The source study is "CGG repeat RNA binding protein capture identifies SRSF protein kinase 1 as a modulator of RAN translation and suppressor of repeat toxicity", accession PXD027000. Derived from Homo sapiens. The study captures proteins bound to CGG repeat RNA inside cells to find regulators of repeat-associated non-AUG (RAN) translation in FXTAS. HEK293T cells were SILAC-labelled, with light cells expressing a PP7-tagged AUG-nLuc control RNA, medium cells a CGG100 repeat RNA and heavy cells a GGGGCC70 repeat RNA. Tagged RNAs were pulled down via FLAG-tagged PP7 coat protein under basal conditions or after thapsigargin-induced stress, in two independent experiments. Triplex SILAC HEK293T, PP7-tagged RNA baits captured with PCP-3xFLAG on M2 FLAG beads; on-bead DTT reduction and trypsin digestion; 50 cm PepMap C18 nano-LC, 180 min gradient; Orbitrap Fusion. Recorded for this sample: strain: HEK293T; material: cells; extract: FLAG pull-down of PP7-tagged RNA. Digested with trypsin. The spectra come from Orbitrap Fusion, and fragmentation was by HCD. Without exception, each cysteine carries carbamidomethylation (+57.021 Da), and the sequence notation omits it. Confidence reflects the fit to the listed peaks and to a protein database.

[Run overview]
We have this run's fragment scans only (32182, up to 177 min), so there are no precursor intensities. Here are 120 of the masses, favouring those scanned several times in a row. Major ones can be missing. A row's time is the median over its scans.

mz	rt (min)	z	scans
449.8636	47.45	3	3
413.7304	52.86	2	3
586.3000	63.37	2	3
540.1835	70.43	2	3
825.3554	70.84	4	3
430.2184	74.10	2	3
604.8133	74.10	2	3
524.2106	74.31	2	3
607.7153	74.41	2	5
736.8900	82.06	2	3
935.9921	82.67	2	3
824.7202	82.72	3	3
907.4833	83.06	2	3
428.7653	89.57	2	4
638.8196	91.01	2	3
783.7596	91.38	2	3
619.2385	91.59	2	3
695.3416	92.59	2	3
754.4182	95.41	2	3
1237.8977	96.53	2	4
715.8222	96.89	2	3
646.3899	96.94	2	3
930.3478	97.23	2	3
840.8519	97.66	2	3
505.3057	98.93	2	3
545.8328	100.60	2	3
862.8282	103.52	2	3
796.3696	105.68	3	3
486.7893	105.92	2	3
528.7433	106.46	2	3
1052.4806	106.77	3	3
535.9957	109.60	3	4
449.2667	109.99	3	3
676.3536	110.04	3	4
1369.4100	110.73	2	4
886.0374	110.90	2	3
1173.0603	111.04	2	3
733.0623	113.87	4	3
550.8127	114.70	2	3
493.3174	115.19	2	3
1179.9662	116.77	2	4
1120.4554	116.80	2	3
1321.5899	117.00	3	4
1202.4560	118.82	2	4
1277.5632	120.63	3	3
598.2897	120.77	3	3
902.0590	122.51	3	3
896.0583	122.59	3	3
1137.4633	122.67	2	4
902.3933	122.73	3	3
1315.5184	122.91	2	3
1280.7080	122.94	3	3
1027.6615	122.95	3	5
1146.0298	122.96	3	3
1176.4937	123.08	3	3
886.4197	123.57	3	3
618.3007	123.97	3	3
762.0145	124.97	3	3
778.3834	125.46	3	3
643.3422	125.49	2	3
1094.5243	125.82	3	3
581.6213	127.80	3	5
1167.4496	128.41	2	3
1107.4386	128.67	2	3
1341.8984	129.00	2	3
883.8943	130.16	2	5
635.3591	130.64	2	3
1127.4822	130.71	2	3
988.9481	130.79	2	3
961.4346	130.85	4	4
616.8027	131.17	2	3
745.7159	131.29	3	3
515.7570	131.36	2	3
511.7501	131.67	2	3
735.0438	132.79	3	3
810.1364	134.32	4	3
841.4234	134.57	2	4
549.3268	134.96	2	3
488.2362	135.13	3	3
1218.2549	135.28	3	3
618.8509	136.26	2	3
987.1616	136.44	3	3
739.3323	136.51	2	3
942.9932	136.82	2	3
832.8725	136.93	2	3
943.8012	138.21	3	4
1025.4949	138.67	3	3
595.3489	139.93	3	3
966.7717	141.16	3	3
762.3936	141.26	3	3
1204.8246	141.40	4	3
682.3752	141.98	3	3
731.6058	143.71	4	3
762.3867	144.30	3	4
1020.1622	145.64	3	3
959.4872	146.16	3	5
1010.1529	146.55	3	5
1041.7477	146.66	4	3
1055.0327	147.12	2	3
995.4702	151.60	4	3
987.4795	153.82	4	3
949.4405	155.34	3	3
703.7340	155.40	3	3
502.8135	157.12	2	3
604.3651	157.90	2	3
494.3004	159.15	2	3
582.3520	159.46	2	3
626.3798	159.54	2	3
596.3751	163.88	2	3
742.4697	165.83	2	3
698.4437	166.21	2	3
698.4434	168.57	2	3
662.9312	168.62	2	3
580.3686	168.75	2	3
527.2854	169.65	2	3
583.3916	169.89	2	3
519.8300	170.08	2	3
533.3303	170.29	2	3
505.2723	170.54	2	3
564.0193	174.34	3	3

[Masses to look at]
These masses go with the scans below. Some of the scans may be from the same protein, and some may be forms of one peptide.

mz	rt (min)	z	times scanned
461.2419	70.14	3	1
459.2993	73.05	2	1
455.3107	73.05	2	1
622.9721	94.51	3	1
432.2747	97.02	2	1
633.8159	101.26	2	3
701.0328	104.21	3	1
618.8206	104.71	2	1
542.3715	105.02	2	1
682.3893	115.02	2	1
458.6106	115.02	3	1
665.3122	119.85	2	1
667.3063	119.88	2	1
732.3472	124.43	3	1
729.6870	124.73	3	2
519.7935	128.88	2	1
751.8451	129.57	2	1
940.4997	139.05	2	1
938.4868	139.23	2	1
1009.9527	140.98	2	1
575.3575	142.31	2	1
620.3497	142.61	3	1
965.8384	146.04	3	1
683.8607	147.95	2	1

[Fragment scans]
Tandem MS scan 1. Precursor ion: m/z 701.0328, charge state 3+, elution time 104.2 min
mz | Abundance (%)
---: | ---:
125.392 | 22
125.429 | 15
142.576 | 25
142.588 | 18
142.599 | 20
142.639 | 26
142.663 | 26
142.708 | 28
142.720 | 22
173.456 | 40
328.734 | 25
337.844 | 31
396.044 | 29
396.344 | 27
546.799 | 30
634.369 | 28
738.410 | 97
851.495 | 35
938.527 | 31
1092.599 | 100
Sequences that fit:
1. SK(+4.03)DSLVQSCPGSLSLCAGVK(+4.03) | fairly high, 90%
Assignments:
546.80: y11^2
634.37: b6
738.41: y7
851.50: y8
938.53: y9
1092.60: y11

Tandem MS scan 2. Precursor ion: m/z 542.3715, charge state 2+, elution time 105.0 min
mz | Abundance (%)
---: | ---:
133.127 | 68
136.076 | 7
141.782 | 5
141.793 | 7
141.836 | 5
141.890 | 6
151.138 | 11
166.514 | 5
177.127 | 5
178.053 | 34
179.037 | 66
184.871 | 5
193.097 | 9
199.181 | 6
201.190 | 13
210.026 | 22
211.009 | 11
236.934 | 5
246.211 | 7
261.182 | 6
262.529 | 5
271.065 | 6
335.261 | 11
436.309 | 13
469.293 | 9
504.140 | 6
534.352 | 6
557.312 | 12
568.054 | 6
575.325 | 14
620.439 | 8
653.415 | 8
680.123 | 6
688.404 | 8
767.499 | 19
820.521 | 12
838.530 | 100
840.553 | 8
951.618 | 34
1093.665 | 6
Sequences that fit:
1. K(+4.03)IAFAITAIK(+4.03) | high, 99%
Assignments:
133.13: y1-H2O
151.14: y1
246.21: b2
335.26: y3
436.31: y4
620.44: y6
767.50: y7
820.52: b8
838.53: y8
951.62: y9

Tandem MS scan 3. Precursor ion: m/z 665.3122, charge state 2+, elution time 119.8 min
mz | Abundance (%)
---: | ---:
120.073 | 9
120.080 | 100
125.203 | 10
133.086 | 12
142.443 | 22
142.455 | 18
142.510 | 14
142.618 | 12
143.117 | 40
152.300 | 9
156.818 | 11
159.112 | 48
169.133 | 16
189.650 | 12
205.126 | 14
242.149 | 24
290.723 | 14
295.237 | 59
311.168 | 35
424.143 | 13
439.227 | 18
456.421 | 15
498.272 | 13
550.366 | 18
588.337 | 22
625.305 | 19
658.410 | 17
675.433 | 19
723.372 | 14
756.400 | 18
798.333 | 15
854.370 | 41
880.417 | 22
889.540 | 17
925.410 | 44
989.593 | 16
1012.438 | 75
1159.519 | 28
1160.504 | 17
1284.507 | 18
Sequences that fit:
1. GLFSANDWQCK(+4.03) | high, 99%
Assignments:
120.08: imm F
143.12: a2
311.17: y2
439.23: y3
625.31: y4
854.37: y6
925.41: y7
1012.44: y8
1159.52: y9

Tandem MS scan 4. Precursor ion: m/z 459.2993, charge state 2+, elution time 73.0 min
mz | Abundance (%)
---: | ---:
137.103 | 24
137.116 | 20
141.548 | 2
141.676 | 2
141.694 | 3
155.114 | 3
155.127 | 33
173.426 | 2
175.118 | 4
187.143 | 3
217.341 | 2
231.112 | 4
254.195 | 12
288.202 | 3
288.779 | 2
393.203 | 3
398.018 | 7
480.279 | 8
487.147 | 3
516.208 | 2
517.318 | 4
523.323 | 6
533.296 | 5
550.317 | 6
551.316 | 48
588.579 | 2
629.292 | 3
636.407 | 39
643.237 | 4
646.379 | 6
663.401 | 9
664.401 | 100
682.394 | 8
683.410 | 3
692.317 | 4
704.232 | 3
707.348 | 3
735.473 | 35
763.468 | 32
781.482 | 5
Sequences that fit:
1. R(+10.01)LEAALVK(+8.01) | fairly high, 90%
Assignments:
137.12: y1-H2O
155.13: y1
254.20: y2
480.28: b4
523.32: a5
551.32: b5
636.41: a6
664.40: b6
735.47: a7
763.47: b7

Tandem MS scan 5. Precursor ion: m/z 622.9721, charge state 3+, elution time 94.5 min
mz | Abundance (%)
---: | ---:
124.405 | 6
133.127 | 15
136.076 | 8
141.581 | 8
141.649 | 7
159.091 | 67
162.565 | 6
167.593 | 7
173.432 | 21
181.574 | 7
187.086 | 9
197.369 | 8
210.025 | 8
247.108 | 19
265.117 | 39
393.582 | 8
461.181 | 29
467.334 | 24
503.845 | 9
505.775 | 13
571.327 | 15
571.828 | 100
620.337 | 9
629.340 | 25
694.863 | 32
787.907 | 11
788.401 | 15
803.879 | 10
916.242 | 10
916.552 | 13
Sequences that fit:
1. EYWMDPEGEMK(+4.03)PGR(+6.02)K(+4.03) | fairly high, 90%
Assignments:
133.13: y1-H2O
136.08: imm Y
159.09: imm W
265.12: a2
461.18: b3-H2O
467.33: y4
571.83: y10^2
620.34: y11-H2O^2
629.34: y11^2
694.86: y12^2
787.91: y13^2
916.55: y8

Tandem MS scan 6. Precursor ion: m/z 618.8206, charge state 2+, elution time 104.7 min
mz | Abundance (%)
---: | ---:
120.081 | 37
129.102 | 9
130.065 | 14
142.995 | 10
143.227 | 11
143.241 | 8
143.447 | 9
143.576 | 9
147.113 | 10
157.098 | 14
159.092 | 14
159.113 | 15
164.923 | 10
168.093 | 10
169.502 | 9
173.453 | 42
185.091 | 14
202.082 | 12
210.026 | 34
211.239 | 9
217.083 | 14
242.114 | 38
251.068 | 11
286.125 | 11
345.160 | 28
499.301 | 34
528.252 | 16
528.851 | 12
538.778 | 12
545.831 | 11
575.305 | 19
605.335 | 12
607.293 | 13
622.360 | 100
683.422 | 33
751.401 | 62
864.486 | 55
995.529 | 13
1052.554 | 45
Sequences that fit:
1. SPGMLEPLGSSR(+6.02) | high, 99%
Assignments:
157.10: a2
185.09: b2
242.11: b3
528.25: int PGMLE
575.31: y11^2
605.34: y6-NH3
622.36: y6
751.40: y7
864.49: y8
995.53: y9
1052.55: y10

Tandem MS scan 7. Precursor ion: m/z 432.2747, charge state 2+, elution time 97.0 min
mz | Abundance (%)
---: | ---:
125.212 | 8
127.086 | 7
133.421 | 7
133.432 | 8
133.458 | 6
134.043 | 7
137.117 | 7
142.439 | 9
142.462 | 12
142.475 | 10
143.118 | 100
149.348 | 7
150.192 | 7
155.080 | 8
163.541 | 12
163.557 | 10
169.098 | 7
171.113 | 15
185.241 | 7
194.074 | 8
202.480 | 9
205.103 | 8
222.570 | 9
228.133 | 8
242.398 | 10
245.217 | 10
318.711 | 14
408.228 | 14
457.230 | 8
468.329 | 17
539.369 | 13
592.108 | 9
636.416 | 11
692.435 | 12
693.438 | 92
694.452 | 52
Sequences that fit:
1. AVGPASILK(+8.01) | high, 98%
Assignments:
127.09: int GP-CO
137.12: y1-H2O
143.12: a2
155.08: int GP
169.10: int PA
171.11: b2
228.13: b3
318.71: y6^2
468.33: y4
539.37: y5
636.42: y6
693.44: y7

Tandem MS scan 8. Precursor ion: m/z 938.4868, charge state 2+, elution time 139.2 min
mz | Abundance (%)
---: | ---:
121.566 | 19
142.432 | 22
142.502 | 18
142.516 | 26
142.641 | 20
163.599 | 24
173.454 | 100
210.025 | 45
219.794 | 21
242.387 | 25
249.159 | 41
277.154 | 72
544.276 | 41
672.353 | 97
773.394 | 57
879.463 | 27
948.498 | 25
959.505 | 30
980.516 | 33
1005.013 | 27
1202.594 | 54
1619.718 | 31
Sequences that fit:
1. LYIGNLNESVTPADLEK | fairly high, 90%
Assignments:
249.16: a2
277.15: b2
544.28: b5-NH3
672.35: y6
773.39: y7
959.51: y9
1202.59: y11

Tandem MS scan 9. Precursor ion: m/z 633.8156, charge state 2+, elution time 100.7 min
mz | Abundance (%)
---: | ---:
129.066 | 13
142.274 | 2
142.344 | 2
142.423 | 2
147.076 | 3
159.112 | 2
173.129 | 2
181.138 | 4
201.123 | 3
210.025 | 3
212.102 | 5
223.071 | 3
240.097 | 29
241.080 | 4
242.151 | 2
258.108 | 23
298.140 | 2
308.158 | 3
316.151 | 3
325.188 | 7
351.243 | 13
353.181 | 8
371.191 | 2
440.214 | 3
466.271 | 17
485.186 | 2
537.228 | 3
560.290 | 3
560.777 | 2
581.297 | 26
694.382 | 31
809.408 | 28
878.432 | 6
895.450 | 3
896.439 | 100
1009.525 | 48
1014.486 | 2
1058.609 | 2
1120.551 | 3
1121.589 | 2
Sequences that fit:
1. EQISDIDDAVR(+6.02) | high, 99%
Assignments:
173.13: int IS-CO
181.14: y1
201.12: int IS
240.10: b2-H2O
241.08: b2-NH3
242.15: int QI
258.11: b2
298.14: int ISD-H2O
316.15: int ISD
351.24: y3
353.18: b3-H2O
371.19: b3
440.21: b4-H2O
466.27: y4
560.29: y10-H2O^2
560.78: y10-NH3^2
581.30: y5
694.38: y6
809.41: y7
878.43: y8-H2O
896.44: y8
1009.53: y9
1120.55: y10-NH3

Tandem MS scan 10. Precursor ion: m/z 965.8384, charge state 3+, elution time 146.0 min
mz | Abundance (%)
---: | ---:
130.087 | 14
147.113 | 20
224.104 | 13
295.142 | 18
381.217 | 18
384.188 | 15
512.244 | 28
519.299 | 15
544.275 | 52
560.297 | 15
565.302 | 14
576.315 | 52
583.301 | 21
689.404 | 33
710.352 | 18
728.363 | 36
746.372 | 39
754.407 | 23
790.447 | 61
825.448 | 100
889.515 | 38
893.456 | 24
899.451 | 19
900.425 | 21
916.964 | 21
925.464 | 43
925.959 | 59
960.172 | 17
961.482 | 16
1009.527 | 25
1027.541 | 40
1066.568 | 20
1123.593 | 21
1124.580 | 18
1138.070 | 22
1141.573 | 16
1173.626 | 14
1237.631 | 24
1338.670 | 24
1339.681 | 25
Sequences that fit:
1. K(+8.01)GISLNPEQWSQLK(+8.01)EQISDIDDAVR(+10.01) | very low, 30%
2. another sequence or form | medium, 70%
Assignments:
900.43: y8
960.17: parent-NH3^3
1138.07: y19^2
1141.57: y10

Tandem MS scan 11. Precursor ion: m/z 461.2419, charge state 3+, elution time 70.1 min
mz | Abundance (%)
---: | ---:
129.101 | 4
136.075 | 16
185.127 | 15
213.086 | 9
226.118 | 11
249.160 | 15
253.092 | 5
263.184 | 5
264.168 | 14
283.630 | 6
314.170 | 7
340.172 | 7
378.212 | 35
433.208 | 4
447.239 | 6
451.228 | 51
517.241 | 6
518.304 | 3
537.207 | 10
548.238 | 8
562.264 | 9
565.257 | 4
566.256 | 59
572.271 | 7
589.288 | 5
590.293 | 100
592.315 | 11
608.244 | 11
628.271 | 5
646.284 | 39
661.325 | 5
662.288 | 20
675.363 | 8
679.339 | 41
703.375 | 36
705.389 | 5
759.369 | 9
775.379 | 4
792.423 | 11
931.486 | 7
Sequences that fit:
1. R(+10.01)PNPDILDHER(+10.01) | high, 99%
Assignments:
185.13: y1
213.09: int PD
226.12: y3^2
253.09: int DH
264.17: b2
283.63: y4^2
314.17: y2
340.17: y5^2
378.21: b3
451.23: y3
566.26: y4
590.29: b5
661.33: y5-H2O
679.34: y5
703.38: b6
792.42: y6
931.49: b8

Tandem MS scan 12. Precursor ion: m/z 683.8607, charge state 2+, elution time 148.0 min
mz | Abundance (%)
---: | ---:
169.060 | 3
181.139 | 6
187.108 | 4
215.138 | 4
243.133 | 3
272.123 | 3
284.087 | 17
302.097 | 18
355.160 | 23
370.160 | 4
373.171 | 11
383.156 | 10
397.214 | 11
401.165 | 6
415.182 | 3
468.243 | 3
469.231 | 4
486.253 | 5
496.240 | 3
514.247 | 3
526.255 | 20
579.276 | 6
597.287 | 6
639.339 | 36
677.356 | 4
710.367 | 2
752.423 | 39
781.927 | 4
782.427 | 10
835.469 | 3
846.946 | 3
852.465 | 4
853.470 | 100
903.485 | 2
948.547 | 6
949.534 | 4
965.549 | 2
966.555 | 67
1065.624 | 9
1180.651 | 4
Sequences that fit:
1. EGDVLTLLESER(+6.02) | high, 99%
Assignments:
169.06: b2-H2O
181.14: y1
215.14: int LT
243.13: int LE
272.12: int GDV
284.09: b3-H2O
302.10: b3
373.17: a4
383.16: b4-H2O
397.21: y3
401.17: b4
486.25: a5
496.24: b5-H2O
514.25: b5
526.26: y4
597.29: b6-H2O
639.34: y5
710.37: b7-H2O
752.42: y6
853.47: y7
948.55: y8-H2O
949.53: y8-NH3
966.56: y8
1065.62: y9
1180.65: y10

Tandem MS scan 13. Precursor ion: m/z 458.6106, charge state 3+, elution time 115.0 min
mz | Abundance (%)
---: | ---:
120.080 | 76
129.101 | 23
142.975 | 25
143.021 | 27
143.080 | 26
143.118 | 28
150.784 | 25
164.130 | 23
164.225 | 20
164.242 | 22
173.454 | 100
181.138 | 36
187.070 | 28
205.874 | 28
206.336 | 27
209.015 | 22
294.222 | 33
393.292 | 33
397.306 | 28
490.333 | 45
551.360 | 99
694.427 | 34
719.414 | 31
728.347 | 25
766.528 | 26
Sequences that fit:
1. K(+4.03)PLFFGEGTVLR(+6.02) | high, 99%
Assignments:
120.08: imm F
181.14: y1
187.07: int GE
294.22: y2
393.29: y3
490.33: b4
551.36: y5
694.43: b6
719.41: y7-H2O

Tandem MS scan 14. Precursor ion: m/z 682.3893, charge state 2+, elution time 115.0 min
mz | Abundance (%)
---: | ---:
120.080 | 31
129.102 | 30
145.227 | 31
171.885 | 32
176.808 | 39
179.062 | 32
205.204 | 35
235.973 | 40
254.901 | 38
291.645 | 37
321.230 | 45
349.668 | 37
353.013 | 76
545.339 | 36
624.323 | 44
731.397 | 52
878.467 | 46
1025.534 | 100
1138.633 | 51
Sequences that fit:
1. KPLFFGEGTVLR | fairly high, 90%
Assignments:
120.08: imm F
321.23: b3-H2O
545.34: y5
731.40: y7
878.47: y8
1025.53: y9
1138.63: y10

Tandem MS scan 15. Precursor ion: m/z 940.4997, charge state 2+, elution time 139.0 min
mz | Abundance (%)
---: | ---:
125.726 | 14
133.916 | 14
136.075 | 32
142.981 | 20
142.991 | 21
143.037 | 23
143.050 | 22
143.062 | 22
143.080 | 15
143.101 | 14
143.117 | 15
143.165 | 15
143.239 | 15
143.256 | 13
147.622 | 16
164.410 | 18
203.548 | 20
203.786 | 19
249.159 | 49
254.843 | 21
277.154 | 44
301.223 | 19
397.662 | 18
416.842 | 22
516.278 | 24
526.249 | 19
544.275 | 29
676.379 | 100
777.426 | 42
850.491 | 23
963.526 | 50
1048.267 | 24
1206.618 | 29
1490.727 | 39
Compared with scan 8, the neutral mass is about 4.03 Da heavier. Shared peaks include scan 8's b2. Moved by the same mass: scan 8's y6 to 676.38, y7 to 777.43, y9 to 963.53, y11 to 1206.62.
Sequences that fit:
1. LYIGNLNESVTPADLEK(+4.03) | fairly high, 90%
Assignments:
136.08: imm Y
249.16: a2
277.15: b2
526.25: int PADLE
544.28: b5-NH3
676.38: y6
777.43: y7
963.53: y9
1206.62: y11

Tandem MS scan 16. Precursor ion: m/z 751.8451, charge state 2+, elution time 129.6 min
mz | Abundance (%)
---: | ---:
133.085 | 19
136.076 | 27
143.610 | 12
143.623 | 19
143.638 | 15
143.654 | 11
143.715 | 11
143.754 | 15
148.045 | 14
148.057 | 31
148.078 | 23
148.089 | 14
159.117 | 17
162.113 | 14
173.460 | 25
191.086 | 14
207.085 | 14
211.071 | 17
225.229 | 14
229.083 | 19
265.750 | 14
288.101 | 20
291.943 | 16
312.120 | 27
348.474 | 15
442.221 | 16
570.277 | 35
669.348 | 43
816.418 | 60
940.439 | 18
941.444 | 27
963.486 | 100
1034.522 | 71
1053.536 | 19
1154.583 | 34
Sequences that fit:
1. M(+15.99)SAYAFFVQTCR(+6.02) | high, 99%
Assignments:
136.08: imm Y
288.10: b3-H2O
442.22: y3
570.28: y4
669.35: y5
816.42: y6
963.49: y7
1034.52: y8

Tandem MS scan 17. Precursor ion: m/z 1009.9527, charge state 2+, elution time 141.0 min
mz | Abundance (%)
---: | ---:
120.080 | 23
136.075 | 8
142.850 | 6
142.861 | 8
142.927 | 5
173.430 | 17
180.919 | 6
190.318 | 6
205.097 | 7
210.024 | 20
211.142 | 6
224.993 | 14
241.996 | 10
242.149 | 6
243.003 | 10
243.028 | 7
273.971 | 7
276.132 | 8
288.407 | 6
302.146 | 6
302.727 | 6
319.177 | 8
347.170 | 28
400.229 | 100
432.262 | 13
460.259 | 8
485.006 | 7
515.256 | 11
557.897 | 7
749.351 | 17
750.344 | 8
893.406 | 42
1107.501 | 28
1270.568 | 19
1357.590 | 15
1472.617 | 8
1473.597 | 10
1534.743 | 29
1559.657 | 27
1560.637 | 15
Sequences that fit:
1. AAFGISDSYVDGSSFDPQR | high, 99%
Assignments:
120.08: imm F
136.08: imm Y
205.10: int FG
276.13: int AFG
319.18: a4
347.17: b4
400.23: y3
432.26: a5
460.26: b5
515.26: y4
749.35: b8
893.41: y8
1107.50: y10
1270.57: b13
1357.59: b14
1472.62: y13
1559.66: y14

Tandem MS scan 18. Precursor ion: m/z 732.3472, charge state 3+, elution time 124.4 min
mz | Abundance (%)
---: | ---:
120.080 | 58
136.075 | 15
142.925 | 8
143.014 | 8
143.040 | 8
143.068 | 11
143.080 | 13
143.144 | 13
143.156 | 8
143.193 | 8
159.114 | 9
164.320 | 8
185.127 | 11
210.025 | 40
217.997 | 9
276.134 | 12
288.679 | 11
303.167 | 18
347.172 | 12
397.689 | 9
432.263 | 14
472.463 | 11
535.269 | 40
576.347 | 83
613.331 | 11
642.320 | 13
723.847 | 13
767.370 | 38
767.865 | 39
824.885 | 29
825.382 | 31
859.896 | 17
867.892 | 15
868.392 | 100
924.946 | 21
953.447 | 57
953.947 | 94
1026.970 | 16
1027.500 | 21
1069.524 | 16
Compared with scan 17, this peptide measures about 176.13 Da heavier. Recurring here: scan 17's b4. Shifted by that mass: scan 17's y3 to 576.35 (y4 here), y8 to 1069.52 (y9 here).
Sequences that fit:
1. AAFGISDSYVDGSSFDPQR(+10.01)R(+10.01) | high, 99%
Assignments:
120.08: imm F
136.08: imm Y
143.08: b2
185.13: y1
276.13: int AFG
288.68: y4^2
347.17: b4
535.27: y9^2
576.35: y4
642.32: y11^2
723.85: y12^2
767.37: y13^2
767.87: y13^2 M+1
824.89: y14^2
825.38: y14^2 M+1
859.90: y15-NH3^2
868.39: y15^2
924.95: y16^2
953.45: y17^2
953.95: y17^2 M+1
1026.97: y18^2
1069.52: y9

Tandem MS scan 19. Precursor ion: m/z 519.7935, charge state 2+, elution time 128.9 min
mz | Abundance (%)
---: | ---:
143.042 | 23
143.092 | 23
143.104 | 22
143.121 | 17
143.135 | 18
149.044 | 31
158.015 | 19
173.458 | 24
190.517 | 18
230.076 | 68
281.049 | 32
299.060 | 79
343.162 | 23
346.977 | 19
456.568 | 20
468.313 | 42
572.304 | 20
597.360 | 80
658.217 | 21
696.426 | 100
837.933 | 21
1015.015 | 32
Sequences that fit:
1. DNIVEGIIR(+10.01) | high, 99%
Assignments:
230.08: b2
343.16: b3
468.31: y4
597.36: y5
696.43: y6

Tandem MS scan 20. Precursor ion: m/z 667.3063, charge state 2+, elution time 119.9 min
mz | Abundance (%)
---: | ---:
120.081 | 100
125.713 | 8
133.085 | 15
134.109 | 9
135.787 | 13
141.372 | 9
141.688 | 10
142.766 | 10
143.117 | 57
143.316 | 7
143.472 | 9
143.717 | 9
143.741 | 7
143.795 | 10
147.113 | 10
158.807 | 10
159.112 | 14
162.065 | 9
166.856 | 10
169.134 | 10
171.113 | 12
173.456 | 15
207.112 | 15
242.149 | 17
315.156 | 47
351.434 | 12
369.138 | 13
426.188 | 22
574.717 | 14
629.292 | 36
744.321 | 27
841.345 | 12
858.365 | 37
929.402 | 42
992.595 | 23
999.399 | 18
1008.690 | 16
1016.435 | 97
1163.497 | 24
Against scan 3, this peptide measures about 3.99 Da heavier. Shifted by that mass: that scan's y2 to 315.16, y4 to 629.29, y6 to 858.37, y7 to 929.40, y8 to 1016.44.
Sequences that fit:
1. GLFSANDWQCK(+8.01) | high, 99%
Assignments:
120.08: imm F
143.12: a2
171.11: b2
315.16: y2
426.19: y3-NH3
629.29: y4
744.32: y5
841.35: y6-NH3
858.37: y6
929.40: y7
999.40: y8-NH3
1016.44: y8
1163.50: y9

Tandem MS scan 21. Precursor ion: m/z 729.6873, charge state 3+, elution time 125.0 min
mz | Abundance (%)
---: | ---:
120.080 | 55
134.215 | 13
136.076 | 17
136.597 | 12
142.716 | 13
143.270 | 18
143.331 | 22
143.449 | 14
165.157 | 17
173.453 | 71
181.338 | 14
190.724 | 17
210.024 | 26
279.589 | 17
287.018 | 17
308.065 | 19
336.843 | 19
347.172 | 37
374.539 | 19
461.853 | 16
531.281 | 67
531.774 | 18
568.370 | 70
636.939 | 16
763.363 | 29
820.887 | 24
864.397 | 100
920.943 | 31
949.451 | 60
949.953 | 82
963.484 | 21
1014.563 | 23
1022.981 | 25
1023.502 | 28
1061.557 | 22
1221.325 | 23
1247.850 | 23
Compared with scan 18, this peptide measures about 7.98 Da lighter. Shared peaks include that scan's b4. Moved by the same mass, divided by the ion's charge: that scan's y4 to 568.37, y9 to 1061.56, y9^2 to 531.28, y13^2 to 763.36, y14^2 to 820.89.
Sequences that fit:
1. AAFGISDSYVDGSSFDPQR(+6.02)R(+6.02) | fairly high, 90%
Assignments:
120.08: imm F
136.08: imm Y
347.17: b4
531.28: y9^2
568.37: y4
763.36: y13^2
820.89: y14^2
864.40: y15^2
920.94: y16^2
949.45: y17^2
949.95: y17^2 M+1
1022.98: y18^2
1061.56: y9

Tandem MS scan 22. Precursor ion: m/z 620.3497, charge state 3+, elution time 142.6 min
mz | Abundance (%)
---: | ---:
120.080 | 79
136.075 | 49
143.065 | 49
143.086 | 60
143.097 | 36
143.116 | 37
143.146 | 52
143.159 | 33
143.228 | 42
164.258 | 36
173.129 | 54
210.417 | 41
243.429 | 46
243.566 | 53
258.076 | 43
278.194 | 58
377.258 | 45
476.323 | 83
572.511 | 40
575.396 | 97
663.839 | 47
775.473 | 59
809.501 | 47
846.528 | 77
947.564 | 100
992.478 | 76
Sequences that fit:
1. TVNELQNLTAAEVVVPR(+6.02) | fairly high, 90%
Assignments:
173.13: a2
278.19: y2
377.26: y3
476.32: y4
575.40: y5
775.47: y7
846.53: y8
947.56: y9

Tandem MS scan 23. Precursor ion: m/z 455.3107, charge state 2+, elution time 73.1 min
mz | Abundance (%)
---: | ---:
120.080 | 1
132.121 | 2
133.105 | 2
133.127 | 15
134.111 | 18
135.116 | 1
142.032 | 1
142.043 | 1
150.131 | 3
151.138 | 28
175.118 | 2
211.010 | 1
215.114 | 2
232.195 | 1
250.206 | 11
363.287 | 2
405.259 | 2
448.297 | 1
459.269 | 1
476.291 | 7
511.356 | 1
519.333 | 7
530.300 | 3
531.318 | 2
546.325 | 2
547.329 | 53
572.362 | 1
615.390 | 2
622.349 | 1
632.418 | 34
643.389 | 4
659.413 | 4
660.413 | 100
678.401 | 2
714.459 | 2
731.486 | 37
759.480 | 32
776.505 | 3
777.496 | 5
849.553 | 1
Sequences that fit:
1. R(+6.02)LEAALVK(+4.03) | high, 98%
Assignments:
133.13: y1-H2O
134.11: y1-NH3
135.12: y1-NH3 M+1
151.14: y1
232.20: y2-H2O
250.21: y2
363.29: y3
405.26: b3
448.30: a4
459.27: b4-NH3
476.29: b4
519.33: a5
530.30: b5-NH3
547.33: b5
632.42: a6
643.39: b6-NH3
660.41: b6
731.49: a7
759.48: b7

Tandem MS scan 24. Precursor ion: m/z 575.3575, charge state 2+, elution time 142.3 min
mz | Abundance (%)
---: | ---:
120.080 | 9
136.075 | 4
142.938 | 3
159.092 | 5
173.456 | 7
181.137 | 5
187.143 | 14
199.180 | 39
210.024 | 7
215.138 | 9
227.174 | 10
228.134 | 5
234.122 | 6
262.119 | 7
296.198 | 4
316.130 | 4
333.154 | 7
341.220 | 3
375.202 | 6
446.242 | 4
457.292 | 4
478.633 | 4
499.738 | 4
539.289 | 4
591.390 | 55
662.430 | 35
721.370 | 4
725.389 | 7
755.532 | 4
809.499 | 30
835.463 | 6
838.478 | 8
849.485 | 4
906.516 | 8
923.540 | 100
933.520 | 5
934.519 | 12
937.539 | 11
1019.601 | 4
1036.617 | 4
Sequences that fit:
1. IINFAPSLLR(+6.02) | high, 99%
Assignments:
120.08: imm F
181.14: y1
199.18: a2
227.17: b2
228.13: int IN
234.12: int NF-CO
262.12: int NF
296.20: y5^2
333.15: int NFA
341.22: b3
375.20: int INF
446.24: int INFA
591.39: y5
662.43: y6
725.39: b7-H2O
809.50: y7
838.48: b8-H2O
906.52: y8-NH3
923.54: y8
1019.60: y9-NH3
1036.62: y9

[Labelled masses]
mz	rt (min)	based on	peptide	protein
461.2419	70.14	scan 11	R(+10.01)PNPDILDHER(+10.01)	SRRM2
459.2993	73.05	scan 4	R(+10.01)LEAALVK(+8.01)	SRRM2
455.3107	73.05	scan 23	R(+6.02)LEAALVK(+4.03)	SRRM2
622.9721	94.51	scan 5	EYWMDPEGEMK(+4.03)PGR(+6.02)K(+4.03)	SUB1
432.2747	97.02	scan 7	AVGPASILK(+8.01)	ZRANB2
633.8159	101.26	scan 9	EQISDIDDAVR(+6.02)	SUB1
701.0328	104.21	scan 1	SK(+4.03)DSLVQSCPGSLSLCAGVK(+4.03)	SRRM2
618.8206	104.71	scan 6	SPGMLEPLGSSR(+6.02)	SRRM2
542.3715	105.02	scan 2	K(+4.03)IAFAITAIK(+4.03)	RPS18
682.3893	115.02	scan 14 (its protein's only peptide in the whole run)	KPLFFGEGTVLR	NT5C2 (rests on one peptide)
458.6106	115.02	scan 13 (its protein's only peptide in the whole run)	K(+4.03)PLFFGEGTVLR(+6.02)	NT5C2 (rests on one peptide)
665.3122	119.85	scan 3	GLFSANDWQCK(+4.03)	ZRANB2
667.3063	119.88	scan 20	GLFSANDWQCK(+8.01)	ZRANB2
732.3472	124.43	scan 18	AAFGISDSYVDGSSFDPQR(+10.01)R(+10.01)	SRRM2
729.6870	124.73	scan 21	AAFGISDSYVDGSSFDPQR(+6.02)R(+6.02)	SRRM2
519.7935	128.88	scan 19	DNIVEGIIR(+10.01)	IPO8
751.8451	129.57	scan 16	M(+15.99)SAYAFFVQTCR(+6.02)	HMGB3
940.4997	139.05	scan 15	LYIGNLNESVTPADLEK(+4.03)	IGF2BP1
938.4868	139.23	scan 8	LYIGNLNESVTPADLEK	IGF2BP1
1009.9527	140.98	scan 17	AAFGISDSYVDGSSFDPQR	SRRM2
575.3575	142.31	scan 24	IINFAPSLLR(+6.02)	IPO8
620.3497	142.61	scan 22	TVNELQNLTAAEVVVPR(+6.02)	IGF2BP1
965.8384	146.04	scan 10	K(+8.01)GISLNPEQWSQLK(+8.01)EQISDIDDAVR(+10.01) (only a guess)	SUB1, if the peptide is right
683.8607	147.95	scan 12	EGDVLTLLESER(+6.02)	RPS28

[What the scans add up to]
- Scans 1, 4, 6, 11, 17, 18, 21 and 23: 6 peptides of Serine/arginine repetitive matrix protein 2 (SRRM2, Q9UQ35). These scans cover residues 44-62, 137-156, 1021-1040 and 2132-2143 of its 2752 residues.
- Scans 3, 7 and 20: 2 peptides of Zinc finger Ran-binding domain-containing protein 2 (ZRANB2, O95218). These scans cover residues 62-72 and 138-146 of its 330 residues.
- Scans 5 and 9: 2 peptides of Activated RNA polymerase II transcriptional coactivator p15 (SUB1, P53999). These scans cover residues 87-101 and 115-125 of its 127 residues. Scan 10 may belong here too.
- Scans 8, 15 and 22: 2 peptides of Insulin-like growth factor 2 mRNA-binding protein 1 (IGF2BP1, Q9NZI8). These scans cover residues 4-20 and 509-525 of its 577 residues.
- Scans 19 and 24: 2 peptides of Importin-8 (IPO8, O15397). These scans cover residues 32-41 and 94-102 of its 1037 residues.